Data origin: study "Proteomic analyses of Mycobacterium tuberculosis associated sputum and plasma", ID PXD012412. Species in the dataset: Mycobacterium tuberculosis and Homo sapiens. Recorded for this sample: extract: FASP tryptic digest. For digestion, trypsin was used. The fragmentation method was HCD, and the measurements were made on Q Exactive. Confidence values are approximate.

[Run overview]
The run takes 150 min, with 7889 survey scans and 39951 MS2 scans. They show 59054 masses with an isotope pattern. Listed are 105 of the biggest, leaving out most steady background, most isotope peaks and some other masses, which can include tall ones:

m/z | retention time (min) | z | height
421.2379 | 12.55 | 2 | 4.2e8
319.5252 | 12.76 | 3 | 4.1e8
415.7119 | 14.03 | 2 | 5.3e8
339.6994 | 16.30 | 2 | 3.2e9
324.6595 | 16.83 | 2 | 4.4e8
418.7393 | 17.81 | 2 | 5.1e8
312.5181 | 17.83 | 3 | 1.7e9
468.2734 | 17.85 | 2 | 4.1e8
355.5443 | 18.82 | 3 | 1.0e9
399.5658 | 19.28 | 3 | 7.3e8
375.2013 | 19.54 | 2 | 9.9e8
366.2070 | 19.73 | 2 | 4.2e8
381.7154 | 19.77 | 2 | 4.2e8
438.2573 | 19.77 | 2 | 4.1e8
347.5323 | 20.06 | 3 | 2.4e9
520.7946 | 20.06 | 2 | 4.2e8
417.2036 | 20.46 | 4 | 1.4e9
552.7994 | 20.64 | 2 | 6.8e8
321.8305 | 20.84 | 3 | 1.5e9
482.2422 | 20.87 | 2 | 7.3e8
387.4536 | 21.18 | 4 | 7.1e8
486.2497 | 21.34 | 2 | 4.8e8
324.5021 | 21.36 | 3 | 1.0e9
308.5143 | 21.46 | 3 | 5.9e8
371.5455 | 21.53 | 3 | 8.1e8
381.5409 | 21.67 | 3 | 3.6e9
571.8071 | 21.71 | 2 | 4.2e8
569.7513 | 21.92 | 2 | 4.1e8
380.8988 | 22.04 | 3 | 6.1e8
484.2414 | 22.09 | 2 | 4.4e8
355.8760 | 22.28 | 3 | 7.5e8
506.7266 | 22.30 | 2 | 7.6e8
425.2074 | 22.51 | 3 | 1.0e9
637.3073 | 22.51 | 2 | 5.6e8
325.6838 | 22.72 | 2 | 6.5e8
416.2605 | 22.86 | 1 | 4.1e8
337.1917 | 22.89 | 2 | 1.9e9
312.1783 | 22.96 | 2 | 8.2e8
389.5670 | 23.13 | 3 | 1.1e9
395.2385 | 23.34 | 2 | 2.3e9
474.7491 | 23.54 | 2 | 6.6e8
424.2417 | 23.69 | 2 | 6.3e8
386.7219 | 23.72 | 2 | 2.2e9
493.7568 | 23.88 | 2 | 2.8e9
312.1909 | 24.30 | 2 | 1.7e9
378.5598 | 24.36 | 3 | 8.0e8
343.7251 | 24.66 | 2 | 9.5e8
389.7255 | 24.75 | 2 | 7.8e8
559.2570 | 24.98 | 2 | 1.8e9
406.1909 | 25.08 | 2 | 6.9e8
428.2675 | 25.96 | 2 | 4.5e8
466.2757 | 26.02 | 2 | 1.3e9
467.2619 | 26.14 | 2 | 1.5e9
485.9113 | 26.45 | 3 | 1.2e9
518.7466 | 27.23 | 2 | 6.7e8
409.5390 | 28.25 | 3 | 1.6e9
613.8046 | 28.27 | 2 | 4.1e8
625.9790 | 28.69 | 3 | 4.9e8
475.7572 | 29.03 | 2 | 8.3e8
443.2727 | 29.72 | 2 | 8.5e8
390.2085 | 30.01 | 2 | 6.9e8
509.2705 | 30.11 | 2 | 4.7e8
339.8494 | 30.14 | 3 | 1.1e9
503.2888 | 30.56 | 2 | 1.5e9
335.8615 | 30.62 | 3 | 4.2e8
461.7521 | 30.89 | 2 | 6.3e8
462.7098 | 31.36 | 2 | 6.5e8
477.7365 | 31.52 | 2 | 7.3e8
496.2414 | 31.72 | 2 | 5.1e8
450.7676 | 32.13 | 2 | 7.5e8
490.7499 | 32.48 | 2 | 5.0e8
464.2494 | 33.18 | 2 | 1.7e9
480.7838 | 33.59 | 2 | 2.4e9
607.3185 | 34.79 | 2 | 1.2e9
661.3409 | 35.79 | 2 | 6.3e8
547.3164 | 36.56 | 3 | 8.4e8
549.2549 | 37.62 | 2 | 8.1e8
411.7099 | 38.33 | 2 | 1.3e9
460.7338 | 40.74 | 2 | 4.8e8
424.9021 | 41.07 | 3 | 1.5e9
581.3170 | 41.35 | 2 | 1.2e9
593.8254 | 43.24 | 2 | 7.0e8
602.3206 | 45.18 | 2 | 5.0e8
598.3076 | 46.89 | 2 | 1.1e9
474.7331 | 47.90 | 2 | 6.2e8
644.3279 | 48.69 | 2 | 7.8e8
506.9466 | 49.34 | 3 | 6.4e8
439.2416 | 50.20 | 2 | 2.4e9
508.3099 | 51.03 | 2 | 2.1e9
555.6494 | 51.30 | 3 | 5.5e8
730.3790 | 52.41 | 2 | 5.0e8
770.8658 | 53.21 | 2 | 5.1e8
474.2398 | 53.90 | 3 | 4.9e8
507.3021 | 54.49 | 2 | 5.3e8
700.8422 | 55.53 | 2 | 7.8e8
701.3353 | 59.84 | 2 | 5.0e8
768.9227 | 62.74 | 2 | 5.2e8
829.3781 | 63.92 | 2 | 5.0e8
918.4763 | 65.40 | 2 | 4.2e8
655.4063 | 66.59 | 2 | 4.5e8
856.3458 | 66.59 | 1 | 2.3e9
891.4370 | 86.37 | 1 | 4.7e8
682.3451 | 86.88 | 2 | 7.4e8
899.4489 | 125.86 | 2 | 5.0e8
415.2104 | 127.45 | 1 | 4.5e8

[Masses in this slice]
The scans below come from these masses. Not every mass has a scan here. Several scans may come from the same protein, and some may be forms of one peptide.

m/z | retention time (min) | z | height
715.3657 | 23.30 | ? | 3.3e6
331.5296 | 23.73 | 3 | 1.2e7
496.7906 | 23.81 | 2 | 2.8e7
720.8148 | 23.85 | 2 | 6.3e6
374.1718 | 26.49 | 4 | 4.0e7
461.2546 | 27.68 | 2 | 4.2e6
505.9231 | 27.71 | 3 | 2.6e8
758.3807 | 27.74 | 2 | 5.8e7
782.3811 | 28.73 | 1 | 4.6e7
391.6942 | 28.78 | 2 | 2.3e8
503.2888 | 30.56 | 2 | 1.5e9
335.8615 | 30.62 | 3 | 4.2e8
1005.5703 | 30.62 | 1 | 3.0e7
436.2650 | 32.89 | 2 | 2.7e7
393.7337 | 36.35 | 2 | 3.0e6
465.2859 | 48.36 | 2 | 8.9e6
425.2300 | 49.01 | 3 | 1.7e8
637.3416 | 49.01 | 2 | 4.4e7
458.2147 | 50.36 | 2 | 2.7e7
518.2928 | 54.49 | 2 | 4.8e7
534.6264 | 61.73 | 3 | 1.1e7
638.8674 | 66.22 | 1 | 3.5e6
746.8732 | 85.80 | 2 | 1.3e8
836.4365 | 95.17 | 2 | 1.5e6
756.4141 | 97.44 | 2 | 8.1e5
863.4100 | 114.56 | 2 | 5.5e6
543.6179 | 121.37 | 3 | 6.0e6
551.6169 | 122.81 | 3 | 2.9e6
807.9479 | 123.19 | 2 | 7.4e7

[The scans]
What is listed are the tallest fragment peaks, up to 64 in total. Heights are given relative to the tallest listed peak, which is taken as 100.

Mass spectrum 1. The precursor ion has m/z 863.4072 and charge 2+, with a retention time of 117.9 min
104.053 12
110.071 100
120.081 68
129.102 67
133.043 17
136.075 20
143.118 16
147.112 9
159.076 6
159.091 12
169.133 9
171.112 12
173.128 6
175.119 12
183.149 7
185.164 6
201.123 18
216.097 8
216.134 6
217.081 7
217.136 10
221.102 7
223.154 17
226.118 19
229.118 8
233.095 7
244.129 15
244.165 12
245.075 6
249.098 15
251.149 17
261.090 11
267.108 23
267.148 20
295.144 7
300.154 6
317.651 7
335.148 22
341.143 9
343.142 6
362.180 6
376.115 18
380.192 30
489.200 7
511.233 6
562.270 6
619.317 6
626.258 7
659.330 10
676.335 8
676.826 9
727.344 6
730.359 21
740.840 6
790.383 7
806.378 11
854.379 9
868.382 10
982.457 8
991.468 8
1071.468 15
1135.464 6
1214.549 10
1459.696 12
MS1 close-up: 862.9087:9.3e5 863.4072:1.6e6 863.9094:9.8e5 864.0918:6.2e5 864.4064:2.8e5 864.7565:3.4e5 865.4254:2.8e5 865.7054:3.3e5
Hits:
  NPAPPEGKPSSGRDC[Carbamidomethyl]R selected as M+1 (prob. 60%)
Fragment annotation:
104.053 12 n/a
110.071 100 n/a
120.081 68 n/a
129.102 67 n/a
133.043 17 immonium C(cam)
136.075 20 n/a
143.118 16 n/a
147.112 9 n/a
159.076 6 n/a
159.091 12 n/a
169.133 9 n/a
171.112 12 n/a
173.128 6 n/a
175.119 12 y1+
183.149 7 n/a
185.164 6 n/a
201.123 18 n/a
216.097 8 n/a
216.134 6 n/a
217.081 7 n/a
217.136 10 n/a
221.102 7 n/a
223.154 17 n/a
226.118 19 n/a
229.118 8 n/a
233.095 7 n/a
244.129 15 n/a
244.165 12 n/a
245.075 6 n/a
249.098 15 n/a
251.149 17 n/a
261.090 11 n/a
267.108 23 n/a
267.148 20 n/a
295.144 7 n/a
300.154 6 n/a
317.651 7 n/a
335.148 22 y2+
341.143 9 n/a
343.142 6 n/a
362.180 6 b4-H2O+
376.115 18 n/a
380.192 30 b4+
489.200 7 n/a
511.233 6 n/a
562.270 6 n/a
619.317 6 n/a
626.258 7 n/a
659.330 10 n/a
676.335 8 n/a
676.826 9 n/a
727.344 6 n/a
730.359 21 n/a
740.840 6 n/a
790.383 7 n/a
806.378 11 n/a
854.379 9 n/a
868.382 10 n/a
982.457 8 n/a
991.468 8 n/a
1071.468 15 n/a
1135.464 6 n/a
1214.549 10 n/a
1459.696 12 n/a

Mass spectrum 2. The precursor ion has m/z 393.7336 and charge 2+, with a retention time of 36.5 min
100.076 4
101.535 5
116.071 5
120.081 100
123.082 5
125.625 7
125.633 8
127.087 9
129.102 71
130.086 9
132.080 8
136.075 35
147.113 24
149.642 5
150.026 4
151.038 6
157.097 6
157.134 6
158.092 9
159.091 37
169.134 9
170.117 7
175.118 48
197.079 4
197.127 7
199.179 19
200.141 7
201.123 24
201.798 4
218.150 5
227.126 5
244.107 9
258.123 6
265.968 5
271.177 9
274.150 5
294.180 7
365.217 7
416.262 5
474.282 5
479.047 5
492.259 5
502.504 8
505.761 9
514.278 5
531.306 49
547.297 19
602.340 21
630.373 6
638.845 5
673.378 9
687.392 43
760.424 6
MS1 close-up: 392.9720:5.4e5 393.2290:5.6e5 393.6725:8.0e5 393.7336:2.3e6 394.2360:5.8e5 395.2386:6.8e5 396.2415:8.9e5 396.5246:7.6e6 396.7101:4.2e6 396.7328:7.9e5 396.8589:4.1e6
Hits:
  VGVGWLR (prob. 98%)
Fragment annotation:
100.076 4 n/a
101.535 5 n/a
116.071 5 n/a
120.081 100 n/a
123.082 5 n/a
125.625 7 n/a
125.633 8 n/a
127.087 9 n/a
129.102 71 a2+
130.086 9 n/a
132.080 8 n/a
136.075 35 n/a
147.113 24 n/a
149.642 5 n/a
150.026 4 n/a
151.038 6 n/a
157.097 6 b2+
157.134 6 n/a
158.092 9 y1-NH3+
159.091 37 immonium W
169.134 9 n/a
170.117 7 n/a
175.118 48 y1+
197.079 4 n/a
197.127 7 n/a
199.179 19 n/a
200.141 7 n/a
201.123 24 n/a
201.798 4 n/a
218.150 5 n/a
227.126 5 n/a
244.107 9 n/a
258.123 6 n/a
265.968 5 n/a
271.177 9 y2-NH3+
274.150 5 n/a
294.180 7 n/a
365.217 7 n/a
416.262 5 n/a
474.282 5 y3+
479.047 5 n/a
492.259 5 n/a
502.504 8 n/a
505.761 9 n/a
514.278 5 y4-NH3+
531.306 49 y4+
547.297 19 n/a
602.340 21 n/a
630.373 6 y5+
638.845 5 n/a
673.378 9 n/a
687.392 43 y6+
760.424 6 n/a

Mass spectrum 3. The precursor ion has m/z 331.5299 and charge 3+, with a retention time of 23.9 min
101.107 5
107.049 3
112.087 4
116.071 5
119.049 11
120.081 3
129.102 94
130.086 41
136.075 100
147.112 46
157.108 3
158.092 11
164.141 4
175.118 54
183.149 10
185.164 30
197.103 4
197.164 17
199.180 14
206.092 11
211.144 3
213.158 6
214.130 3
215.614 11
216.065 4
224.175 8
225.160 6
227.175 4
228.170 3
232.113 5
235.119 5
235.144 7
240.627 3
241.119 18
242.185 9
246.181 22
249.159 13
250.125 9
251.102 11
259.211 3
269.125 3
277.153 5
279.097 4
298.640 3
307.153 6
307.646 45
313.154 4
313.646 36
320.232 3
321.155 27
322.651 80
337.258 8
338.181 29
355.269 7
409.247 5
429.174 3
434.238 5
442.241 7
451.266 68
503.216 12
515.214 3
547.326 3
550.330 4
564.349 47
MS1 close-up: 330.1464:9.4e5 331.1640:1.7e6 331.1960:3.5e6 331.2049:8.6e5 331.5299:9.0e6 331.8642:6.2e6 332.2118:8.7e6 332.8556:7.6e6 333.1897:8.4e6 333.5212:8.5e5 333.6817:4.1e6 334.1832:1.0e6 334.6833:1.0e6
Hits:
  KLINDYVK (prob. 98%)
Fragment annotation:
101.107 5 a1+
107.049 3 n/a
112.087 4 n/a
116.071 5 n/a
119.049 11 n/a
120.081 3 n/a
129.102 94 y1-H2O+
130.086 41 y1-NH3+
136.075 100 immonium Y
147.112 46 y1+
157.108 3 n/a
158.092 11 n/a
164.141 4 n/a
175.118 54 n/a
183.149 10 n/a
185.164 30 n/a
197.103 4 n/a
197.164 17 n/a
199.180 14 n/a
206.092 11 n/a
211.144 3 n/a
213.158 6 n/a
214.130 3 n/a
215.614 11 n/a
216.065 4 n/a
224.175 8 b2-H2O+
225.160 6 b2-NH3+
227.175 4 n/a
228.170 3 y2-H2O+
232.113 5 n/a
235.119 5 n/a
235.144 7 n/a
240.627 3 n/a
241.119 18 n/a
242.185 9 b2+
246.181 22 y2+
249.159 13 n/a
250.125 9 n/a
251.102 11 n/a
259.211 3 n/a
269.125 3 n/a
277.153 5 n/a
279.097 4 n/a
298.640 3 n/a
307.153 6 n/a
307.646 45 n/a
313.154 4 n/a
313.646 36 n/a
320.232 3 n/a
321.155 27 n/a
322.651 80 n/a
337.258 8 b3-H2O+
338.181 29 n/a
355.269 7 b3+
409.247 5 y3+
429.174 3 n/a
434.238 5 n/a
442.241 7 n/a
451.266 68 n/a
503.216 12 n/a
515.214 3 n/a
547.326 3 n/a
550.330 4 n/a
564.349 47 n/a

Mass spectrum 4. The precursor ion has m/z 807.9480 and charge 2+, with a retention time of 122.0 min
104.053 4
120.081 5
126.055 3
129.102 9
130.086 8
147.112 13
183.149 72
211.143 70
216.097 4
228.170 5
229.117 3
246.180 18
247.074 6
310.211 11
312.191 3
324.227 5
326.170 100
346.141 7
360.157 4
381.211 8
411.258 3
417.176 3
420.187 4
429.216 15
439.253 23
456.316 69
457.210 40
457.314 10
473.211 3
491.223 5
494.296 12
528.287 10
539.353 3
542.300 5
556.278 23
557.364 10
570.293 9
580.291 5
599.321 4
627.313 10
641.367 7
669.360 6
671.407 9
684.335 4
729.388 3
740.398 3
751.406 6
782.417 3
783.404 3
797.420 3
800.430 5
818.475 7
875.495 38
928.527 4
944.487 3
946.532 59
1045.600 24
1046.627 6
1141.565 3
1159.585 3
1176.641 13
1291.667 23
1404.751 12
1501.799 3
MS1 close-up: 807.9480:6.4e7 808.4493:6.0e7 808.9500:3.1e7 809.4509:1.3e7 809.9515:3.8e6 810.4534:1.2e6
Hits:
  IPLDMVAGFNTPLVK (prob. 99%)
Fragment annotation:
104.053 4 immonium M
120.081 5 immonium F
126.055 3 n/a
129.102 9 y1-H2O+
130.086 8 y1-NH3+
147.112 13 y1+
183.149 72 a2+
211.143 70 b2+
216.097 4 internal NT
228.170 5 y2-H2O+
229.117 3 internal LD
246.180 18 y2+
247.074 6 internal DM
310.211 11 internal PLV
312.191 3 internal TPL
324.227 5 b3+
326.170 100 internal PLD
346.141 7 internal DMV
360.157 4 internal LDM
381.211 8 n/a
411.258 3 a4+
417.176 3 internal DMVA
420.187 4 internal GFNT
429.216 15 n/a
439.253 23 b4+
456.316 69 y4+
457.210 40 internal PLDM
457.314 10 n/a
473.211 3 n/a
491.223 5 n/a
494.296 12 n/a
528.287 10 n/a
539.353 3 y5-H2O+
542.300 5 a5+
556.278 23 internal PLDMV
557.364 10 y5+
570.293 9 b5+
580.291 5 n/a
599.321 4 n/a
627.313 10 internal PLDMVA
641.367 7 a6+
669.360 6 b6+
671.407 9 y6+
684.335 4 n/a
729.388 3 n/a
740.398 3 b7+
751.406 6 y14++
782.417 3 n/a
783.404 3 n/a
797.420 3 b8+
800.430 5 n/a
818.475 7 y7+
875.495 38 y8+
928.527 4 y9-H2O+
944.487 3 b9+
946.532 59 y9+
1045.600 24 y10+
1046.627 6 n/a
1141.565 3 b11-H2O+
1159.585 3 b11+
1176.641 13 y11+
1291.667 23 y12+
1404.751 12 y13+
1501.799 3 y14+

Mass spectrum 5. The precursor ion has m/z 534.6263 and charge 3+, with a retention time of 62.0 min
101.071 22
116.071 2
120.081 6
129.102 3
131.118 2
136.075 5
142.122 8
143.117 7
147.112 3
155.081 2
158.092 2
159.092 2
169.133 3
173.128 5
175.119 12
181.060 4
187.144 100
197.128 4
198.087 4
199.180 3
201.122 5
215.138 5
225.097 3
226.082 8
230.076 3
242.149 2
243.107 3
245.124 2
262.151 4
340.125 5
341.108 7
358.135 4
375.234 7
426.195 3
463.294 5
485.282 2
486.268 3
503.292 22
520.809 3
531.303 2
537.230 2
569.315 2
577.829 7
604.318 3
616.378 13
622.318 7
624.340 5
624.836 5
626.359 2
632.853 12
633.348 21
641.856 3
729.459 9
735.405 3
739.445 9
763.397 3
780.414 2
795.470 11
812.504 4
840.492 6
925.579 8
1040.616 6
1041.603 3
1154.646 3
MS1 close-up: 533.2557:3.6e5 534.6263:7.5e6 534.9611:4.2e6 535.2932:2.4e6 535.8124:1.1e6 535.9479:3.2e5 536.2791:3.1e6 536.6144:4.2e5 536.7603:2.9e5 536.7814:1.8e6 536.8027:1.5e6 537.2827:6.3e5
Hits: no reliable match

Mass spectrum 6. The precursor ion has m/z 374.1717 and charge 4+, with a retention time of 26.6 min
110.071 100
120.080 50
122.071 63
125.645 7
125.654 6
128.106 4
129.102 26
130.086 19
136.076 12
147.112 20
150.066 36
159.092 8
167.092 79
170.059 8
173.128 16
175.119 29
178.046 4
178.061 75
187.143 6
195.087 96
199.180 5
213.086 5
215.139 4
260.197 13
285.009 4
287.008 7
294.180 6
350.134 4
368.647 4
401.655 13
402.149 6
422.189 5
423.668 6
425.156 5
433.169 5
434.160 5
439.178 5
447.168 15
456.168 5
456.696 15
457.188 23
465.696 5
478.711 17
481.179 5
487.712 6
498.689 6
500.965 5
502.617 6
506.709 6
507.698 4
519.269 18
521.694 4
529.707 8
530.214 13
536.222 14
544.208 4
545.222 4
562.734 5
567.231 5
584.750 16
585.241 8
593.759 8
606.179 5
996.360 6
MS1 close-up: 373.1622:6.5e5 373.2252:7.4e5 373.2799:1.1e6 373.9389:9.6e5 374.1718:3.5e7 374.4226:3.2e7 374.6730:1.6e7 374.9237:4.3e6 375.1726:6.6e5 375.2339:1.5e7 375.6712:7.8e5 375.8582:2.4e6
Hits:
  LGHPDTLNQGEFK, carrying a calcium ion in place of two protons (+37.947 Da) at an undetermined site (prob. 30%)
Fragment annotation:
110.071 100 immonium H
120.080 50 immonium F
122.071 63 n/a
125.645 7 n/a
125.654 6 n/a
128.106 4 n/a
129.102 26 y1-H2O+
130.086 19 y1-NH3+
136.076 12 n/a
147.112 20 y1+
150.066 36 n/a
159.092 8 n/a
167.092 79 n/a
170.059 8 n/a
173.128 16 n/a
175.119 29 n/a
178.046 4 n/a
178.061 75 n/a
187.143 6 n/a
195.087 96 n/a
199.180 5 n/a
213.086 5 n/a
215.139 4 n/a
260.197 13 n/a
285.009 4 n/a
287.008 7 n/a
294.180 6 y2+
350.134 4 n/a
368.647 4 n/a
401.655 13 n/a
402.149 6 n/a
422.189 5 n/a
423.668 6 n/a
425.156 5 n/a
433.169 5 n/a
434.160 5 n/a
439.178 5 n/a
447.168 15 n/a
456.168 5 n/a
456.696 15 n/a
457.188 23 n/a
465.696 5 n/a
478.711 17 n/a
481.179 5 n/a
487.712 6 n/a
498.689 6 n/a
500.965 5 n/a
502.617 6 n/a
506.709 6 n/a
507.698 4 n/a
519.269 18 n/a
521.694 4 n/a
529.707 8 n/a
530.214 13 n/a
536.222 14 b10++
544.208 4 n/a
545.222 4 y9++
562.734 5 n/a
567.231 5 n/a
584.750 16 y10-H2O++
585.241 8 y10-NH3++
593.759 8 y10++
606.179 5 n/a
996.360 6 n/a

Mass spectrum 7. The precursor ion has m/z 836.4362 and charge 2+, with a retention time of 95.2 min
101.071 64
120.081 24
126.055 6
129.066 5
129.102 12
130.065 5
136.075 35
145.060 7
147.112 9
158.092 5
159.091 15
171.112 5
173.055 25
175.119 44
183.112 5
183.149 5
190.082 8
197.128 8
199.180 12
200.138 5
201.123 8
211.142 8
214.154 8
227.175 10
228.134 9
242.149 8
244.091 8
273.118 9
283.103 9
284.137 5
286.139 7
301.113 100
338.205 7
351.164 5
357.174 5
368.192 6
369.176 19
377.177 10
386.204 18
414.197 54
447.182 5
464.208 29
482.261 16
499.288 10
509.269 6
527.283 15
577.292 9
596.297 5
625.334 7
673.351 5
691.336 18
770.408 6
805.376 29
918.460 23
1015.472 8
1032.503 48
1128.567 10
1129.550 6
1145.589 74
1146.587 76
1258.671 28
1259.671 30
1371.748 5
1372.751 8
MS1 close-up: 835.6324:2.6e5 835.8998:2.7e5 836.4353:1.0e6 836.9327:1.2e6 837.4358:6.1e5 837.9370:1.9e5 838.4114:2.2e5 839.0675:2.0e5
Hits:
  GDQLILNLNNISSDR (prob. 99%)
Fragment annotation:
101.071 64 immonium Q
120.081 24 n/a
126.055 6 n/a
129.066 5 n/a
129.102 12 n/a
130.065 5 n/a
136.075 35 n/a
145.060 7 a2+
147.112 9 n/a
158.092 5 y1-NH3+
159.091 15 n/a
171.112 5 n/a
173.055 25 b2+
175.119 44 y1+
183.112 5 internal IS-H2O
183.149 5 n/a
190.082 8 n/a
197.128 8 n/a
199.180 12 internal LI-CO
200.138 5 internal LN-CO
201.123 8 internal IS
211.142 8 n/a
214.154 8 internal QL-CO
227.175 10 internal LI
228.134 9 internal LN
242.149 8 internal QL
244.091 8 internal DQ
273.118 9 a3+
283.103 9 b3-H2O+
284.137 5 n/a
286.139 7 n/a
301.113 100 b3+
338.205 7 n/a
351.164 5 n/a
357.174 5 internal DQL
368.192 6 n/a
369.176 19 n/a
377.177 10 y3+
386.204 18 a4+
414.197 54 b4+
447.182 5 y4-NH3+
464.208 29 y4+
482.261 16 n/a
499.288 10 a5+
509.269 6 b5-H2O+
527.283 15 b5+
577.292 9 y5+
596.297 5 n/a
625.334 7 n/a
673.351 5 n/a
691.336 18 y6+
770.408 6 n/a
805.376 29 y7+
918.460 23 y8+
1015.472 8 y9-NH3+
1032.503 48 y9+
1128.567 10 y10-NH3+
1129.550 6 n/a
1145.589 74 y10+
1146.587 76 y10+ 13C
1258.671 28 y11+
1259.671 30 y11+ 13C
1371.748 5 y12+
1372.751 8 y12+ 13C

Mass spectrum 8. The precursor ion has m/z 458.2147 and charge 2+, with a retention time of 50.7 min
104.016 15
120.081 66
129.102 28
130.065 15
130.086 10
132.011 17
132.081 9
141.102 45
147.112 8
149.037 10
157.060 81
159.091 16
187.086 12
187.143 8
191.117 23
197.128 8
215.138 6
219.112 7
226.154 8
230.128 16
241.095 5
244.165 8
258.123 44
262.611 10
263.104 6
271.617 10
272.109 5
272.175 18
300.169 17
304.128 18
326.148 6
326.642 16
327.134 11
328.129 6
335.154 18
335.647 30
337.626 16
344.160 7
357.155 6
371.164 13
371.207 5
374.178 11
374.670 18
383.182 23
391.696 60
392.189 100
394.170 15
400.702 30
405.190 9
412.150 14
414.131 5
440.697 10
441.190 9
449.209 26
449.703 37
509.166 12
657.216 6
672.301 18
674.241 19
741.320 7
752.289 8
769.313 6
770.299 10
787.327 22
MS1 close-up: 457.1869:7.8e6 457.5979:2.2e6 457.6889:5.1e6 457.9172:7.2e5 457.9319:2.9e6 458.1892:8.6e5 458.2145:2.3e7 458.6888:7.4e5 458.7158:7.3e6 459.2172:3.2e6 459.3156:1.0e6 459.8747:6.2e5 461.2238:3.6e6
Hits: no reliable match

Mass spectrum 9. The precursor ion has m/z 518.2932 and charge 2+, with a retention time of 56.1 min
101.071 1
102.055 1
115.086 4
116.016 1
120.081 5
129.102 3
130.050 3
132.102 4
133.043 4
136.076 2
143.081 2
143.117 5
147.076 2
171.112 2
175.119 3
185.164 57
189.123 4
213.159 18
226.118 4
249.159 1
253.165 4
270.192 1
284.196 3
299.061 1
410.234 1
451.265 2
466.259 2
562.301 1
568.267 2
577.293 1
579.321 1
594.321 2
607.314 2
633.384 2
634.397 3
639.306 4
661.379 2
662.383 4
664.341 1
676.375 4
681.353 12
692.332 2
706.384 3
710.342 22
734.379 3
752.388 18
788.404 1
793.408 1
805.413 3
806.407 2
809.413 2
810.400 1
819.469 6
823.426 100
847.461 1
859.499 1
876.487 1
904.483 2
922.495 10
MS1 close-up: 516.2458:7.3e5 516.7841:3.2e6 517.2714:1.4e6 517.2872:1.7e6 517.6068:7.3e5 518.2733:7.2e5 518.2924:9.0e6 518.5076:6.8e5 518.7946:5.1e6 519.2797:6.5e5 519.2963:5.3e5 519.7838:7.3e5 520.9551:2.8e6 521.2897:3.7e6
Hits:
  IVLAGDAAVGK plus a sodium ion in place of a proton (+21.982 Da), site not determined (prob. 40%)
Fragment annotation:
101.071 1 n/a
102.055 1 n/a
115.086 4 internal AA-CO
116.016 1 n/a
120.081 5 n/a
129.102 3 y1-H2O+
130.050 3 n/a
132.102 4 n/a
133.043 4 n/a
136.076 2 n/a
143.081 2 internal AA
143.117 5 internal AV-CO
147.076 2 n/a
171.112 2 internal AV
175.119 3 n/a
185.164 57 a2+
189.123 4 n/a
213.159 18 b2+
226.118 4 n/a
249.159 1 n/a
253.165 4 n/a
270.192 1 n/a
284.196 3 internal VLA
299.061 1 n/a
410.234 1 n/a
451.265 2 n/a
466.259 2 n/a
562.301 1 n/a
568.267 2 n/a
577.293 1 n/a
579.321 1 n/a
594.321 2 n/a
607.314 2 n/a
633.384 2 n/a
634.397 3 n/a
639.306 4 y7+
661.379 2 n/a
662.383 4 n/a
664.341 1 n/a
676.375 4 n/a
681.353 12 n/a
692.332 2 y8-H2O+
706.384 3 n/a
710.342 22 y8+
734.379 3 n/a
752.388 18 n/a
788.404 1 n/a
793.408 1 n/a
805.413 3 y9-H2O+
806.407 2 y9-NH3+
809.413 2 n/a
810.400 1 n/a
819.469 6 n/a
823.426 100 y9+
847.461 1 n/a
859.499 1 n/a
876.487 1 n/a
904.483 2 y10-H2O+
922.495 10 y10+

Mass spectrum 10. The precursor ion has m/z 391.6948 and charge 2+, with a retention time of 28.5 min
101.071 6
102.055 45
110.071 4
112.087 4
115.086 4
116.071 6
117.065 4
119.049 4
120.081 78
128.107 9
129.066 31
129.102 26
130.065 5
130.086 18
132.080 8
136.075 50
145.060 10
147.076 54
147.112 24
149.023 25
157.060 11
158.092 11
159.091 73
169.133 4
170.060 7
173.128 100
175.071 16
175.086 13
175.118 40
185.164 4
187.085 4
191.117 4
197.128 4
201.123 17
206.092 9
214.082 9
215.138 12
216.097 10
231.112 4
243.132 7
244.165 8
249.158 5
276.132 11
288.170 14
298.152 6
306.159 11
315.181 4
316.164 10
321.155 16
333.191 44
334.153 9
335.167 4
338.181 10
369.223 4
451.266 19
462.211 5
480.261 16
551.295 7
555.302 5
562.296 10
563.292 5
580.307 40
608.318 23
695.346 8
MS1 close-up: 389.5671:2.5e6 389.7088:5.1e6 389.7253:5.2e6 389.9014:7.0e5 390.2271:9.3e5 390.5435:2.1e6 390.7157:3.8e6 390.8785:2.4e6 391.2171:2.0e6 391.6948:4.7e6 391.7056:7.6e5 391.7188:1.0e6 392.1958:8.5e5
Hits:
  SSGAFWK (prob. 99%)
Fragment annotation:
101.071 6 n/a
102.055 45 n/a
110.071 4 n/a
112.087 4 n/a
115.086 4 n/a
116.071 6 n/a
117.065 4 n/a
119.049 4 n/a
120.081 78 immonium F
128.107 9 n/a
129.066 31 n/a
129.102 26 y1-H2O+
130.065 5 n/a
130.086 18 y1-NH3+
132.080 8 n/a
136.075 50 n/a
145.060 10 n/a
147.076 54 a2+
147.112 24 y1+
149.023 25 n/a
157.060 11 b2-H2O+
158.092 11 n/a
159.091 73 immonium W
169.133 4 n/a
170.060 7 n/a
173.128 100 n/a
175.071 16 b2+
175.086 13 n/a
175.118 40 n/a
185.164 4 n/a
187.085 4 n/a
191.117 4 n/a
197.128 4 n/a
201.123 17 n/a
206.092 9 n/a
214.082 9 b3-H2O+
215.138 12 n/a
216.097 10 internal SGA
231.112 4 n/a
243.132 7 n/a
244.165 8 n/a
249.158 5 n/a
276.132 11 internal GAF
288.170 14 n/a
298.152 6 n/a
306.159 11 n/a
315.181 4 y2-H2O+
316.164 10 y2-NH3+
321.155 16 n/a
333.191 44 y2+
334.153 9 n/a
335.167 4 n/a
338.181 10 n/a
369.223 4 n/a
451.266 19 n/a
462.211 5 internal GAFW
480.261 16 y3+
551.295 7 y4+
555.302 5 n/a
562.296 10 n/a
563.292 5 n/a
580.307 40 n/a
608.318 23 y5+
695.346 8 y6+

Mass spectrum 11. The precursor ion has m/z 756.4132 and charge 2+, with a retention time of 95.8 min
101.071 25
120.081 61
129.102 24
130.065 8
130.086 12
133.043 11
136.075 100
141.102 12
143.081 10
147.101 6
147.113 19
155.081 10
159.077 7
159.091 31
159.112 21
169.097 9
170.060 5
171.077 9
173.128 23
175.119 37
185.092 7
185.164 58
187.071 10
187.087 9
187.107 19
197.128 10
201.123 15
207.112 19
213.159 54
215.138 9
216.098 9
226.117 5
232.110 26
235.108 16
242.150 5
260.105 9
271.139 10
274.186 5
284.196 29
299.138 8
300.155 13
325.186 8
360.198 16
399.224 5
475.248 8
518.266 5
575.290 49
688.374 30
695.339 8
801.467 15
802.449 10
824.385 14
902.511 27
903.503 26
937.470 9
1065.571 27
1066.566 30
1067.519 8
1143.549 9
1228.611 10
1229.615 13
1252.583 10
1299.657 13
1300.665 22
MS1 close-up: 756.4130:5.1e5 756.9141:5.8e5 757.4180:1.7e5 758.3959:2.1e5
Hits:
  LVAYYTLIGASGQR (prob. 99%)
Fragment annotation:
101.071 25 immonium Q
120.081 61 n/a
129.102 24 n/a
130.065 8 n/a
130.086 12 n/a
133.043 11 n/a
136.075 100 immonium Y
141.102 12 n/a
143.081 10 n/a
147.101 6 n/a
147.113 19 n/a
155.081 10 n/a
159.077 7 internal AS
159.091 31 n/a
159.112 21 n/a
169.097 9 n/a
170.060 5 n/a
171.077 9 n/a
173.128 23 n/a
175.119 37 y1+
185.092 7 n/a
185.164 58 a2+
187.071 10 n/a
187.087 9 n/a
187.107 19 n/a
197.128 10 internal TL-H2O
201.123 15 n/a
207.112 19 internal AY-CO
213.159 54 b2+
215.138 9 internal TL
216.098 9 internal GAS
226.117 5 n/a
232.110 26 n/a
235.108 16 internal AY
242.150 5 internal IGA
260.105 9 n/a
271.139 10 n/a
274.186 5 n/a
284.196 29 b3+
299.138 8 n/a
300.155 13 n/a
325.186 8 n/a
360.198 16 y3+
399.224 5 n/a
475.248 8 n/a
518.266 5 y5+
575.290 49 y6+
688.374 30 y7+
695.339 8 n/a
801.467 15 y8+
802.449 10 n/a
824.385 14 n/a
902.511 27 y9+
903.503 26 n/a
937.470 9 n/a
1065.571 27 y10+
1066.566 30 y10+ 13C
1067.519 8 n/a
1143.549 9 n/a
1228.611 10 y11+
1229.615 13 y11+ 13C
1252.583 10 n/a
1299.657 13 y12+
1300.665 22 n/a

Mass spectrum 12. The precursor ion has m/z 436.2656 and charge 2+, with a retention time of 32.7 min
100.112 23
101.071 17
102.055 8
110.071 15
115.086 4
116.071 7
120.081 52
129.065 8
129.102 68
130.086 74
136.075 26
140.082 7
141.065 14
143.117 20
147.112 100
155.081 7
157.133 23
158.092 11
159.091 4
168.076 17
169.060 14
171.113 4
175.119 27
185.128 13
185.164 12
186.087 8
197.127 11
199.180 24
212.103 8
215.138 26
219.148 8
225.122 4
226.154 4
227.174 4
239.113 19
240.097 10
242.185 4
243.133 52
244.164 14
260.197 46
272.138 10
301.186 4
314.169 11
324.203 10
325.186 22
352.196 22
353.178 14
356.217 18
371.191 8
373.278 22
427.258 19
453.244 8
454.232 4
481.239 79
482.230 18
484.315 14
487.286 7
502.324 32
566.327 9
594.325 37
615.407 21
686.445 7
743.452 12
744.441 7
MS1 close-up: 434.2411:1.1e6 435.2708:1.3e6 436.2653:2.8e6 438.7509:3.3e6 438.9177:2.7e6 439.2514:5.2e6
Hits:
  QGALELIK (prob. 99%)
Fragment annotation:
100.112 23 n/a
101.071 17 a1+
102.055 8 immonium E
110.071 15 n/a
115.086 4 n/a
116.071 7 n/a
120.081 52 n/a
129.065 8 internal GA
129.102 68 y1-H2O+
130.086 74 y1-NH3+
136.075 26 n/a
140.082 7 n/a
141.065 14 n/a
143.117 20 n/a
147.112 100 y1+
155.081 7 n/a
157.133 23 internal AL-CO
158.092 11 a2+
159.091 4 n/a
168.076 17 b2-H2O+
169.060 14 b2-NH3+
171.113 4 n/a
175.119 27 n/a
185.128 13 internal AL
185.164 12 n/a
186.087 8 b2+
197.127 11 n/a
199.180 24 internal LI-CO
212.103 8 n/a
215.138 26 internal LE-CO
219.148 8 n/a
225.122 4 internal LE-H2O
226.154 4 n/a
227.174 4 internal LI
239.113 19 b3-H2O+
240.097 10 b3-NH3+
242.185 4 y2-H2O+
243.133 52 internal LE
244.164 14 n/a
260.197 46 y2+
272.138 10 n/a
301.186 4 n/a
314.169 11 internal ALE
324.203 10 n/a
325.186 22 n/a
352.196 22 b4-H2O+
353.178 14 b4-NH3+
356.217 18 internal LEL
371.191 8 internal GALE
373.278 22 y3+
427.258 19 parent-H2O++
453.244 8 n/a
454.232 4 n/a
481.239 79 b5-H2O+
482.230 18 n/a
484.315 14 y4-H2O+
487.286 7 n/a
502.324 32 y4+
566.327 9 n/a
594.325 37 b6-H2O+
615.407 21 y5+
686.445 7 y6+
743.452 12 n/a
744.441 7 n/a

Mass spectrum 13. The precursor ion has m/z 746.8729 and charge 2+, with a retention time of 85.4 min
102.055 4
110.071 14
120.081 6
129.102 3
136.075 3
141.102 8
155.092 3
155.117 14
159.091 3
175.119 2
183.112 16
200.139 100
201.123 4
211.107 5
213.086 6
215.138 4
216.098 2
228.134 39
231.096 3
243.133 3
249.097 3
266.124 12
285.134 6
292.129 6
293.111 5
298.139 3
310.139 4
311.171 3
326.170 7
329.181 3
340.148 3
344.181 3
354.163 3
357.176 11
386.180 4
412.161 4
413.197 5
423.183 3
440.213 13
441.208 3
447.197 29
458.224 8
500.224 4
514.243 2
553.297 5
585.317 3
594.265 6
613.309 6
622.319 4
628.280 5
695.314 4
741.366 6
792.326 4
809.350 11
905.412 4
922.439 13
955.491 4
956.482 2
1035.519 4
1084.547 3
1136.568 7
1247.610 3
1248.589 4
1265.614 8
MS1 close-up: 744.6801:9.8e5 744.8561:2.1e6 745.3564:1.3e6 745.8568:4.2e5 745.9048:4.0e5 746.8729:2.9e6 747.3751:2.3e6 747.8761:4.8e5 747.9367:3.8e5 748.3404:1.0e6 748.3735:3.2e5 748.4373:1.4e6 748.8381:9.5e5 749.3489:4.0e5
Hits:
  NIETIINTFHQY (prob. 99%)
Fragment annotation:
102.055 4 immonium E
110.071 14 immonium H
120.081 6 immonium F
129.102 3 n/a
136.075 3 immonium Y
141.102 8 n/a
155.092 3 n/a
155.117 14 n/a
159.091 3 n/a
175.119 2 n/a
183.112 16 n/a
200.139 100 a2+
201.123 4 n/a
211.107 5 b2-NH3+
213.086 6 internal ET-H2O
215.138 4 internal TI
216.098 2 internal NT
228.134 39 b2+
231.096 3 internal ET
243.133 3 internal IE
249.097 3 n/a
266.124 12 internal HQ
285.134 6 internal FH
292.129 6 y2-H2O+
293.111 5 y2-NH3+
298.139 3 n/a
310.139 4 y2+
311.171 3 n/a
326.170 7 internal IET-H2O
329.181 3 a3+
340.148 3 b3-NH3+
344.181 3 internal IET
354.163 3 n/a
357.176 11 b3+
386.180 4 internal TFH
412.161 4 n/a
413.197 5 n/a
423.183 3 n/a
440.213 13 b4-H2O+
441.208 3 n/a
447.197 29 y3+
458.224 8 b4+
500.224 4 internal NTFH
514.243 2 internal TFHQ
553.297 5 b5-H2O+
585.317 3 n/a
594.265 6 y4+
613.309 6 n/a
622.319 4 n/a
628.280 5 n/a
695.314 4 y5+
741.366 6 n/a
792.326 4 y6-NH3+
809.350 11 y6+
905.412 4 y7-NH3+
922.439 13 y7+
955.491 4 n/a
956.482 2 n/a
1035.519 4 y8+
1084.547 3 n/a
1136.568 7 y9+
1247.610 3 y10-H2O+
1248.589 4 y10-NH3+
1265.614 8 y10+

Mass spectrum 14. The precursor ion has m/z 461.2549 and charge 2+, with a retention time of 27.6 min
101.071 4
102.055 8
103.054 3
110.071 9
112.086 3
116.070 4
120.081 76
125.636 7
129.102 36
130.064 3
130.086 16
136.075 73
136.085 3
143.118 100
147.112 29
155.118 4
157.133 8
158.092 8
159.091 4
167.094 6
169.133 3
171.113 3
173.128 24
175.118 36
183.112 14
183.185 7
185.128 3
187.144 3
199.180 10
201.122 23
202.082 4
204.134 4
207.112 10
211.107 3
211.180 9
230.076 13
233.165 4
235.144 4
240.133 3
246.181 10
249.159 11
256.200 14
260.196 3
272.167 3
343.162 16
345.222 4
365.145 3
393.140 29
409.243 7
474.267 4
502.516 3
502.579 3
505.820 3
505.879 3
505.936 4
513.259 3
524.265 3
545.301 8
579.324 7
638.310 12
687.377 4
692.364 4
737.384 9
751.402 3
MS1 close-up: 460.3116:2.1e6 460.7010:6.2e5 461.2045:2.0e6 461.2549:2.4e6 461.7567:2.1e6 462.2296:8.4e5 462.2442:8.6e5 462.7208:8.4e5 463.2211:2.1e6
Against scan 3, the neutral mass is about 71.07 Da lighter. Shared peaks include scan 3's y1+, y2+ and y3+. Shifted by that mass: scan 3's b2+ to 171.113 (b1+ here).
Hits:
  [Carbamidomethyl]-LINDYVK (prob. 75%)
Fragment annotation:
101.071 4 n/a
102.055 8 n/a
103.054 3 n/a
110.071 9 n/a
112.086 3 n/a
116.070 4 n/a
120.081 76 n/a
125.636 7 n/a
129.102 36 y1-H2O+
130.064 3 n/a
130.086 16 y1-NH3+
136.075 73 immonium Y
136.085 3 n/a
143.118 100 a1+
147.112 29 y1+
155.118 4 n/a
157.133 8 n/a
158.092 8 n/a
159.091 4 n/a
167.094 6 n/a
169.133 3 n/a
171.113 3 b1+
173.128 24 n/a
175.118 36 n/a
183.112 14 n/a
183.185 7 n/a
185.128 3 n/a
187.144 3 n/a
199.180 10 n/a
201.122 23 n/a
202.082 4 n/a
204.134 4 n/a
207.112 10 n/a
211.107 3 n/a
211.180 9 n/a
230.076 13 n/a
233.165 4 n/a
235.144 4 n/a
240.133 3 n/a
246.181 10 y2+
249.159 11 n/a
256.200 14 a2+
260.196 3 n/a
272.167 3 n/a
343.162 16 internal IND
345.222 4 n/a
365.145 3 n/a
393.140 29 internal NDY
409.243 7 y3+
474.267 4 n/a
502.516 3 n/a
502.579 3 n/a
505.820 3 n/a
505.879 3 n/a
505.936 4 n/a
513.259 3 b4+
524.265 3 y4+
545.301 8 n/a
579.324 7 n/a
638.310 12 y5+
687.377 4 n/a
692.364 4 n/a
737.384 9 n/a
751.402 3 y6+

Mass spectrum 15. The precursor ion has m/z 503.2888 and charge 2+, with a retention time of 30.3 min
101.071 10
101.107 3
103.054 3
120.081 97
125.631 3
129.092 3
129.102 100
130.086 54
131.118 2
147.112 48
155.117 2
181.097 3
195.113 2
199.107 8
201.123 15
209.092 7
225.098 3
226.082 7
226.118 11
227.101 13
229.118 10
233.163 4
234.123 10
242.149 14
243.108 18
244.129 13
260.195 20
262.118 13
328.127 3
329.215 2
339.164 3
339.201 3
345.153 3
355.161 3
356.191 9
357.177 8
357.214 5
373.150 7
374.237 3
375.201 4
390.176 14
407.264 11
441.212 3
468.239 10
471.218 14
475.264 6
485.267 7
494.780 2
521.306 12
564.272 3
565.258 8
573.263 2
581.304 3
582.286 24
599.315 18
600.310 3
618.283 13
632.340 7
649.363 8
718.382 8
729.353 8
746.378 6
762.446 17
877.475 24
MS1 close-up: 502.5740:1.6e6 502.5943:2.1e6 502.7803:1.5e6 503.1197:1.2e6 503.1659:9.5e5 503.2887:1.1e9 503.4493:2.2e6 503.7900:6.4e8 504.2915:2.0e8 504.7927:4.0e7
Hits:
  KDLQNFLK (prob. 99%)
Fragment annotation:
101.071 10 immonium Q
101.107 3 a1+
103.054 3 n/a
120.081 97 immonium F
125.631 3 n/a
129.092 3 n/a
129.102 100 y1-H2O+
130.086 54 y1-NH3+
131.118 2 n/a
147.112 48 y1+
155.117 2 n/a
181.097 3 n/a
195.113 2 n/a
199.107 8 n/a
201.123 15 internal DL-CO
209.092 7 n/a
225.098 3 n/a
226.082 7 n/a
226.118 11 b2-H2O+
227.101 13 b2-NH3+
229.118 10 internal DL
233.163 4 n/a
234.123 10 internal NF-CO
242.149 14 internal LQ
243.108 18 internal QN
244.129 13 b2+
260.195 20 y2+
262.118 13 internal NF
328.127 3 n/a
329.215 2 a3+
339.164 3 n/a
339.201 3 b3-H2O+
345.153 3 n/a
355.161 3 n/a
356.191 9 internal LQN
357.177 8 internal DLQ
357.214 5 b3+
373.150 7 n/a
374.237 3 n/a
375.201 4 internal NFL
390.176 14 internal QNF
407.264 11 y3+
441.212 3 n/a
468.239 10 b4-NH3+
471.218 14 internal DLQN
475.264 6 n/a
485.267 7 b4+
494.780 2 parent-NH3++
521.306 12 y4+
564.272 3 n/a
565.258 8 n/a
573.263 2 n/a
581.304 3 b5-H2O+
582.286 24 b5-NH3+
599.315 18 b5+
600.310 3 n/a
618.283 13 n/a
632.340 7 y5-NH3+
649.363 8 y5+
718.382 8 a6+
729.353 8 b6-NH3+
746.378 6 b6+
762.446 17 y6+
877.475 24 y7+

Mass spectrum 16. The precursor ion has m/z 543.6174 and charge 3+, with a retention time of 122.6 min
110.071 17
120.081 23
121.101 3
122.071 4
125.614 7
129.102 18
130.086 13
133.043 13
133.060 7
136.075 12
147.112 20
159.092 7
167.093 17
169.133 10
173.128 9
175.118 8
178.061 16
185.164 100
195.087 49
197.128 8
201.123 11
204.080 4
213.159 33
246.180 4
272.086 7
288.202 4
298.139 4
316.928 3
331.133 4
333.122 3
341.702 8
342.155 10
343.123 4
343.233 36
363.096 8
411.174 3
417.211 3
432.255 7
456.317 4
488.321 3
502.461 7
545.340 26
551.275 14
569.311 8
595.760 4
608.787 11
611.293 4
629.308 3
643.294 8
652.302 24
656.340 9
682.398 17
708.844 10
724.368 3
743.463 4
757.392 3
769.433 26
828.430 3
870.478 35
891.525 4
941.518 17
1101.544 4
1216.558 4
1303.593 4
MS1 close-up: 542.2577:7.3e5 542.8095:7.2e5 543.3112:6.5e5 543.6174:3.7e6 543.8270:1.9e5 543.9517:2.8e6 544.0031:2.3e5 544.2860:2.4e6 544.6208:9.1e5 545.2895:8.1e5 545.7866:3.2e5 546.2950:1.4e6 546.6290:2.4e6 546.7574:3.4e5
Hits:
  LVLSDC[Carbamidomethyl]ATSHGSLRI (prob. 99%)
Fragment annotation:
110.071 17 immonium H
120.081 23 n/a
121.101 3 n/a
122.071 4 n/a
125.614 7 n/a
129.102 18 n/a
130.086 13 n/a
133.043 13 immonium C(cam)
133.060 7 n/a
136.075 12 n/a
147.112 20 n/a
159.092 7 n/a
167.093 17 internal HG-CO
169.133 10 n/a
173.128 9 internal LS-CO
175.118 8 n/a
178.061 16 n/a
185.164 100 a2+
195.087 49 internal HG
197.128 8 n/a
201.123 11 internal LS
204.080 4 n/a
213.159 33 b2+
246.180 4 n/a
272.086 7 n/a
288.202 4 y2+
298.139 4 n/a
316.928 3 n/a
331.133 4 n/a
333.122 3 internal C[Carbamidomethyl]AT
341.702 8 y6++
342.155 10 n/a
343.123 4 n/a
343.233 36 n/a
363.096 8 internal SDC[Carbamidomethyl]
411.174 3 n/a
417.211 3 n/a
432.255 7 n/a
456.317 4 n/a
488.321 3 y4+
502.461 7 n/a
545.340 26 y5+
551.275 14 y10++
569.311 8 n/a
595.760 4 n/a
608.787 11 y11++
611.293 4 n/a
629.308 3 n/a
643.294 8 y12-H2O++
652.302 24 y12++
656.340 9 n/a
682.398 17 y6+
708.844 10 y13++
724.368 3 n/a
743.463 4 n/a
757.392 3 n/a
769.433 26 y7+
828.430 3 n/a
870.478 35 y8+
891.525 4 n/a
941.518 17 y9+
1101.544 4 y10+
1216.558 4 y11+
1303.593 4 y12+

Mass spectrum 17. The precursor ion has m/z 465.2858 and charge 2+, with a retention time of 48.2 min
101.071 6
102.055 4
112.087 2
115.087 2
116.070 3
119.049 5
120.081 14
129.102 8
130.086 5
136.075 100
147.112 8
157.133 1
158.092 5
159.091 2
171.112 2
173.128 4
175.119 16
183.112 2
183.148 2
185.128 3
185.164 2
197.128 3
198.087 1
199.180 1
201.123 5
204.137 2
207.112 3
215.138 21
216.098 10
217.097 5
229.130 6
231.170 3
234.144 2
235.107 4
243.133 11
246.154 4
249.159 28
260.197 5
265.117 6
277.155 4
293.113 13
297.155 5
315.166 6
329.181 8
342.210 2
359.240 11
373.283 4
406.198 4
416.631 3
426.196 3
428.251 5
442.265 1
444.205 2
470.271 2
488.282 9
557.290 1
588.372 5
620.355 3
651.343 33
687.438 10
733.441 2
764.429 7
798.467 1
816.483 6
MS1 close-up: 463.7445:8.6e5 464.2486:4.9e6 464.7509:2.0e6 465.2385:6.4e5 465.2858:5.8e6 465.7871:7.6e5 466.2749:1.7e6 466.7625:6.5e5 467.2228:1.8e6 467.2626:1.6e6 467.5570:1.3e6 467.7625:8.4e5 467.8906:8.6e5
Hits:
  IEVSQLLK (prob. 50%)
  LEVSQILK (prob. 50%)
Fragment annotation (best match):
101.071 6 immonium Q
102.055 4 immonium E
112.087 2 n/a
115.087 2 n/a
116.070 3 n/a
119.049 5 n/a
120.081 14 n/a
129.102 8 y1-H2O+
130.086 5 y1-NH3+
136.075 100 n/a
147.112 8 y1+
157.133 1 n/a
158.092 5 n/a
159.091 2 n/a
171.112 2 n/a
173.128 4 n/a
175.119 16 n/a
183.112 2 n/a
183.148 2 n/a
185.128 3 n/a
185.164 2 n/a
197.128 3 n/a
198.087 1 n/a
199.180 1 n/a
201.123 5 n/a
204.137 2 n/a
207.112 3 n/a
215.138 21 a2+
216.098 10 n/a
217.097 5 n/a
229.130 6 n/a
231.170 3 n/a
234.144 2 n/a
235.107 4 n/a
243.133 11 b2+
246.154 4 n/a
249.159 28 n/a
260.197 5 y2+
265.117 6 n/a
277.155 4 n/a
293.113 13 n/a
297.155 5 n/a
315.166 6 n/a
329.181 8 n/a
342.210 2 n/a
359.240 11 n/a
373.283 4 y3+
406.198 4 n/a
416.631 3 n/a
426.196 3 n/a
428.251 5 n/a
442.265 1 n/a
444.205 2 n/a
470.271 2 n/a
488.282 9 n/a
557.290 1 b5+
588.372 5 y5+
620.355 3 n/a
651.343 33 n/a
687.438 10 y6+
733.441 2 n/a
764.429 7 n/a
798.467 1 y7-H2O+
816.483 6 y7+
Further peaks fit a co-eluting peptide: YLYEIAR, charge 2, m/z 464.25; its peaks: y1+ 175.119, y2+ 246.154, b2+ 277.155, y3+ 359.240, y4+ 488.282, y5+ 651.343, y6+ 764.429

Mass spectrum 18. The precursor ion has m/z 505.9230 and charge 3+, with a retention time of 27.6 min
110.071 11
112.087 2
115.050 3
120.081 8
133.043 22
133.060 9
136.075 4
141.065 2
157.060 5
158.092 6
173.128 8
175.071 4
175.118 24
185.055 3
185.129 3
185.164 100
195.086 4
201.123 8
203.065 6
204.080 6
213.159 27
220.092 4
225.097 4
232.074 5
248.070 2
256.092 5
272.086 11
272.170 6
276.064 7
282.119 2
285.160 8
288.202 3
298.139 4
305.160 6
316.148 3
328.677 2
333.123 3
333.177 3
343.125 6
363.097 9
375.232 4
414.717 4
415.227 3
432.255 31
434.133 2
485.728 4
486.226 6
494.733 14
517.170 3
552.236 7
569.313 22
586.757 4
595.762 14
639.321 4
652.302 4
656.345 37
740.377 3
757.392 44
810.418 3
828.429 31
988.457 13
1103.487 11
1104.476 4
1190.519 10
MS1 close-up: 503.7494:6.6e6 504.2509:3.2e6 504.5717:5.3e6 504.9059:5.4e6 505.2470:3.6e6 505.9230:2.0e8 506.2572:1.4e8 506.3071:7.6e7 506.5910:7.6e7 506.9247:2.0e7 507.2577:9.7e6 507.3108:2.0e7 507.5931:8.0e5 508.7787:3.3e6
Compared with scan 16, the neutral mass is about 113.08 Da lighter. The peaks in common include scan 16's b2+. Moved by the same mass, divided by the ion's charge: scan 16's y2+ to 175.118 (y1+ here), y4+ to 375.232 (y3+ here), y5+ to 432.255 (y4+ here), y6+ to 569.313 (y5+ here), y6++ to 285.160 (y5++ here).
Hits:
  LVLSDC[Carbamidomethyl]ATSHGSLR (prob. 99%)
Fragment annotation:
110.071 11 immonium H
112.087 2 immonium R-NH3
115.050 3 n/a
120.081 8 n/a
133.043 22 immonium C(cam)
133.060 9 n/a
136.075 4 n/a
141.065 2 n/a
157.060 5 n/a
158.092 6 y1-NH3+
173.128 8 internal LS-CO
175.071 4 internal SD-CO
175.118 24 y1+
185.055 3 internal SD-H2O
185.129 3 n/a
185.164 100 a2+
195.086 4 internal HG
201.123 8 internal LS
203.065 6 internal SD
204.080 6 internal C[Carbamidomethyl]A-CO
213.159 27 b2+
220.092 4 n/a
225.097 4 internal SH
232.074 5 internal C[Carbamidomethyl]A
248.070 2 internal DC[Carbamidomethyl]-CO
256.092 5 n/a
272.086 11 n/a
272.170 6 n/a
276.064 7 internal DC[Carbamidomethyl]
282.119 2 internal SHG
285.160 8 y5++
288.202 3 y2+
298.139 4 internal LSD-H2O
305.160 6 n/a
316.148 3 internal LSD
328.677 2 y6++
333.123 3 internal C[Carbamidomethyl]AT
333.177 3 n/a
343.125 6 n/a
363.097 9 internal SDC[Carbamidomethyl]
375.232 4 y3+
414.717 4 y8++
415.227 3 y4-NH3+
432.255 31 y4+
434.133 2 internal SDC[Carbamidomethyl]A
485.728 4 y9-H2O++
486.226 6 n/a
494.733 14 y9++
517.170 3 n/a
552.236 7 n/a
569.313 22 y5+
586.757 4 y11-H2O++
595.762 14 y11++
639.321 4 y6-NH3+
652.302 4 y12++
656.345 37 y6+
740.377 3 n/a
757.392 44 y7+
810.418 3 y8-H2O+
828.429 31 y8+
988.457 13 y9+
1103.487 11 y10+
1104.476 4 n/a
1190.519 10 y11+

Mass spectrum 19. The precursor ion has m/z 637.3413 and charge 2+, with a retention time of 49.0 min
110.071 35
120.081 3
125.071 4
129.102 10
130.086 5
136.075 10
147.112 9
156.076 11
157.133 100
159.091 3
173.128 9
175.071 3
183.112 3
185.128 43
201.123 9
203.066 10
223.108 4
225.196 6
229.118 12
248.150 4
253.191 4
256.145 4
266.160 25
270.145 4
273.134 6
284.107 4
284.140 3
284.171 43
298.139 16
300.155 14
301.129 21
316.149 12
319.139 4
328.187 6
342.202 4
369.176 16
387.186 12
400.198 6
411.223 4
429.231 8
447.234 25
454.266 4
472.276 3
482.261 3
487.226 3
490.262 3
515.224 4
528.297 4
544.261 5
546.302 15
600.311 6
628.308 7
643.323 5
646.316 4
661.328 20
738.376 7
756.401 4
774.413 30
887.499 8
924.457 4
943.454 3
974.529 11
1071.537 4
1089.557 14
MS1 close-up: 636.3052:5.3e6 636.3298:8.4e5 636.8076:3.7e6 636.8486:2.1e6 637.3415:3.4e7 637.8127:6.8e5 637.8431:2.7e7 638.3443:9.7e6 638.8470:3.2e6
Hits:
  EVASLDLVSQGR (prob. 95%)
  EVASLLDVSQGR (prob. 5%)
Fragment annotation (best match):
110.071 35 n/a
120.081 3 n/a
125.071 4 n/a
129.102 10 n/a
130.086 5 n/a
136.075 10 n/a
147.112 9 n/a
156.076 11 n/a
157.133 100 n/a
159.091 3 n/a
173.128 9 n/a
175.071 3 n/a
183.112 3 n/a
185.128 43 n/a
201.123 9 a2+
203.066 10 n/a
223.108 4 n/a
225.196 6 n/a
229.118 12 b2+
248.150 4 n/a
253.191 4 n/a
256.145 4 n/a
266.160 25 n/a
270.145 4 n/a
273.134 6 n/a
284.107 4 n/a
284.140 3 n/a
284.171 43 n/a
298.139 16 internal SLD-H2O
300.155 14 b3+
301.129 21 n/a
316.149 12 internal SLD
319.139 4 n/a
328.187 6 internal DLV
342.202 4 internal LDL
369.176 16 b4-H2O+
387.186 12 b4+
400.198 6 n/a
411.223 4 n/a
429.231 8 n/a
447.234 25 y4+
454.266 4 n/a
472.276 3 n/a
482.261 3 b5-H2O+
487.226 3 n/a
490.262 3 n/a
515.224 4 n/a
528.297 4 y5-H2O+
544.261 5 n/a
546.302 15 y5+
600.311 6 n/a
628.308 7 n/a
643.323 5 n/a
646.316 4 n/a
661.328 20 n/a
738.376 7 n/a
756.401 4 y7-H2O+
774.413 30 y7+
887.499 8 y8+
924.457 4 n/a
943.454 3 n/a
974.529 11 y9+
1071.537 4 n/a
1089.557 14 n/a

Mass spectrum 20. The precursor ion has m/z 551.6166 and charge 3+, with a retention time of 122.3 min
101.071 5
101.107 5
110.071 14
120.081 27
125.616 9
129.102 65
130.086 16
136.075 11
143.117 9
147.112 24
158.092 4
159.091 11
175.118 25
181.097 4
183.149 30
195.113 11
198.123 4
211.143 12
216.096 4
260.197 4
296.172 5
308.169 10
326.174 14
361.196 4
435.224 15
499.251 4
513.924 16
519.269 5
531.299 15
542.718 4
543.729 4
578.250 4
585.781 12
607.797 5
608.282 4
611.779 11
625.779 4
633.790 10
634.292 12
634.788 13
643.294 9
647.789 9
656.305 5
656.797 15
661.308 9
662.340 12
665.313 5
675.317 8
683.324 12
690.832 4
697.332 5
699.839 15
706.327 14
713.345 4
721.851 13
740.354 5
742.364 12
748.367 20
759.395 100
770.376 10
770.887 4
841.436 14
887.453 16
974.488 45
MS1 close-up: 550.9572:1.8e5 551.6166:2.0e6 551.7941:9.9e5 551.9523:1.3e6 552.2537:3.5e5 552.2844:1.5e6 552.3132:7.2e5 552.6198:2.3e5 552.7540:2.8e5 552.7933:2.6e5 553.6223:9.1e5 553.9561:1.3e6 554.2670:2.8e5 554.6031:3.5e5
Hits:
  IPLDMVAGFNTPLVK plus a calcium ion in place of two protons (+37.947 Da), site not determined (prob. 40%)
Fragment annotation:
101.071 5 n/a
101.107 5 immonium K
110.071 14 n/a
120.081 27 immonium F
125.616 9 n/a
129.102 65 y1-H2O+
130.086 16 y1-NH3+
136.075 11 n/a
143.117 9 n/a
147.112 24 y1+
158.092 4 n/a
159.091 11 n/a
175.118 25 n/a
181.097 4 n/a
183.149 30 a2+
195.113 11 n/a
198.123 4 n/a
211.143 12 b2+
216.096 4 n/a
260.197 4 n/a
296.172 5 n/a
308.169 10 n/a
326.174 14 n/a
361.196 4 n/a
435.224 15 n/a
499.251 4 n/a
513.924 16 y14+++
519.269 5 n/a
531.299 15 n/a
542.718 4 n/a
543.729 4 n/a
578.250 4 n/a
585.781 12 n/a
607.797 5 n/a
608.282 4 n/a
611.779 11 n/a
625.779 4 n/a
633.790 10 n/a
634.292 12 n/a
634.788 13 n/a
643.294 9 n/a
647.789 9 n/a
656.305 5 y12-H2O++
656.797 15 y12-NH3++
661.308 9 n/a
662.340 12 n/a
665.313 5 y12++
675.317 8 n/a
683.324 12 n/a
690.832 4 n/a
697.332 5 n/a
699.839 15 n/a
706.327 14 n/a
713.345 4 y13-NH3++
721.851 13 y13++
740.354 5 n/a
742.364 12 n/a
748.367 20 n/a
759.395 100 n/a
770.376 10 y14++
770.887 4 n/a
841.436 14 n/a
887.453 16 n/a
974.488 45 n/a

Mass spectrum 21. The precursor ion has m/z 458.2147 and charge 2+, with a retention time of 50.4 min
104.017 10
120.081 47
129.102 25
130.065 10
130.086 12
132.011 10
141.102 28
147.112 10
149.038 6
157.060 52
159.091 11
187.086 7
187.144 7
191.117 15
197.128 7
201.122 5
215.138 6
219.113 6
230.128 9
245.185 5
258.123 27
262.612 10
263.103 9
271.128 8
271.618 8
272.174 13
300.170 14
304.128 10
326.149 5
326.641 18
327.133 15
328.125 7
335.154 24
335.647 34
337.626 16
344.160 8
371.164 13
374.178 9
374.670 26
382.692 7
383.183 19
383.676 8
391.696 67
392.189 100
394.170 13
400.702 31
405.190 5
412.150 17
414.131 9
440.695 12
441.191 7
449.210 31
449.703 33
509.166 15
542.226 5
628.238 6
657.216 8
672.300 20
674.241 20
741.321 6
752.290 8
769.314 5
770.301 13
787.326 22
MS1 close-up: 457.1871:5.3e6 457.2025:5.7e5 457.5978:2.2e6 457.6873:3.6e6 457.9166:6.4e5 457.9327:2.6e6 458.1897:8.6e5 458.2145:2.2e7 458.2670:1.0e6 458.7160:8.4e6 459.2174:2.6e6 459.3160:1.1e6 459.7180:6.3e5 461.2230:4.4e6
Hits: not identified

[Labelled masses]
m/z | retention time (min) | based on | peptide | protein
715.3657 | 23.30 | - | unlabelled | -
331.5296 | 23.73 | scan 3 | KLINDYVK | SERPINA3
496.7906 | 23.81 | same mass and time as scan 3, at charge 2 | KLINDYVK | SERPINA3
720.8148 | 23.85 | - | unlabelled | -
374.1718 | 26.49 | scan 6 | LGHPDTLNQGEFK with a calcium ion in place of two protons (+37.947 Da) (unlocalised) (only a guess) | S100A9, if the peptide is right
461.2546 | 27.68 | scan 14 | [Carbamidomethyl]-LINDYVK (uncertain) | SERPINA3, if the peptide is right
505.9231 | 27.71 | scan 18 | LVLSDC[Carbamidomethyl]ATSHGSLR | BPIFB1
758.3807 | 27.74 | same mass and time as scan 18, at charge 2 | LVLSDC[Carbamidomethyl]ATSHGSLR | BPIFB1
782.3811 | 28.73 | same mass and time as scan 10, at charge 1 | SSGAFWK | AZGP1
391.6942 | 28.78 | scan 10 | SSGAFWK | AZGP1
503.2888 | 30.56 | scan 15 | KDLQNFLK | S100A9
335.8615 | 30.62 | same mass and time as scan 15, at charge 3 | KDLQNFLK | S100A9
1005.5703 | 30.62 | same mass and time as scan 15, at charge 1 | KDLQNFLK | S100A9
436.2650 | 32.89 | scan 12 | QGALELIK | C3
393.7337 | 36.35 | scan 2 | VGVGWLR | Conserved protein (I6XG43)
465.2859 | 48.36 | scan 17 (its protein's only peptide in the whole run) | IEVSQLLK (I or L uncertain) | CD47 (or a close relative) (rests on one peptide)
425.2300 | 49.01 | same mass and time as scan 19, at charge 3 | EVASLDLVSQGR | Conserved protein (I6XG43)
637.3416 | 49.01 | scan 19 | EVASLDLVSQGR | Conserved protein (I6XG43)
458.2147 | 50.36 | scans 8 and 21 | unlabelled | -
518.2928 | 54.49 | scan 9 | IVLAGDAAVGK plus a sodium ion in place of a proton (+21.982 Da), site not determined (only a guess) | RASEF, if the peptide is right
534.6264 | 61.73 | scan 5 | unlabelled | -
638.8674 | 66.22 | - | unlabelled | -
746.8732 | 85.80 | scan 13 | NIETIINTFHQY | S100A9
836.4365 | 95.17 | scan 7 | GDQLILNLNNISSDR | BPIFB1
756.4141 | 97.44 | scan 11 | LVAYYTLIGASGQR | C3
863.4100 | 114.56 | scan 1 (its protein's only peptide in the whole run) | NPAPPEGKPSSGRDC[Carbamidomethyl]R selected as M+1 (uncertain) | BORCS6, if the peptide is right (rests on one peptide)
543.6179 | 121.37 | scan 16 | LVLSDC[Carbamidomethyl]ATSHGSLRI | BPIFB1
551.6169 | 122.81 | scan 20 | IPLDMVAGFNTPLVK and a calcium ion in place of two protons (+37.947 Da), position not fixed by the fragments (only a guess) | BPIFB1, if the peptide is right
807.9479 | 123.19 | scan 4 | IPLDMVAGFNTPLVK | BPIFB1

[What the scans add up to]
- Scans 2 and 19: 2 peptides of Conserved protein (Rv3079c, I6XG43, Mycobacterium tuberculosis). These scans cover residues 97-108 and 113-119 of its 275 residues.
- Scans 4, 7, 16 and 18: 4 peptides of BPI fold-containing family B member 1 (BPIFB1, Q8TDL5). These scans cover residues 112-126, 153-167 and 392-406 of its 484 residues. Scan 20 may belong here too.
- Scans 11 and 12: 2 peptides of Complement C3 (C3, P01024). These scans cover residues 531-544 and 1043-1050 of its 1663 residues.
- Scans 13 and 15: 2 peptides of Protein S100-A9 (S100A9, P06702). These scans cover residues 11-22 and 43-50 of its 114 residues. Scan 6 may belong here too.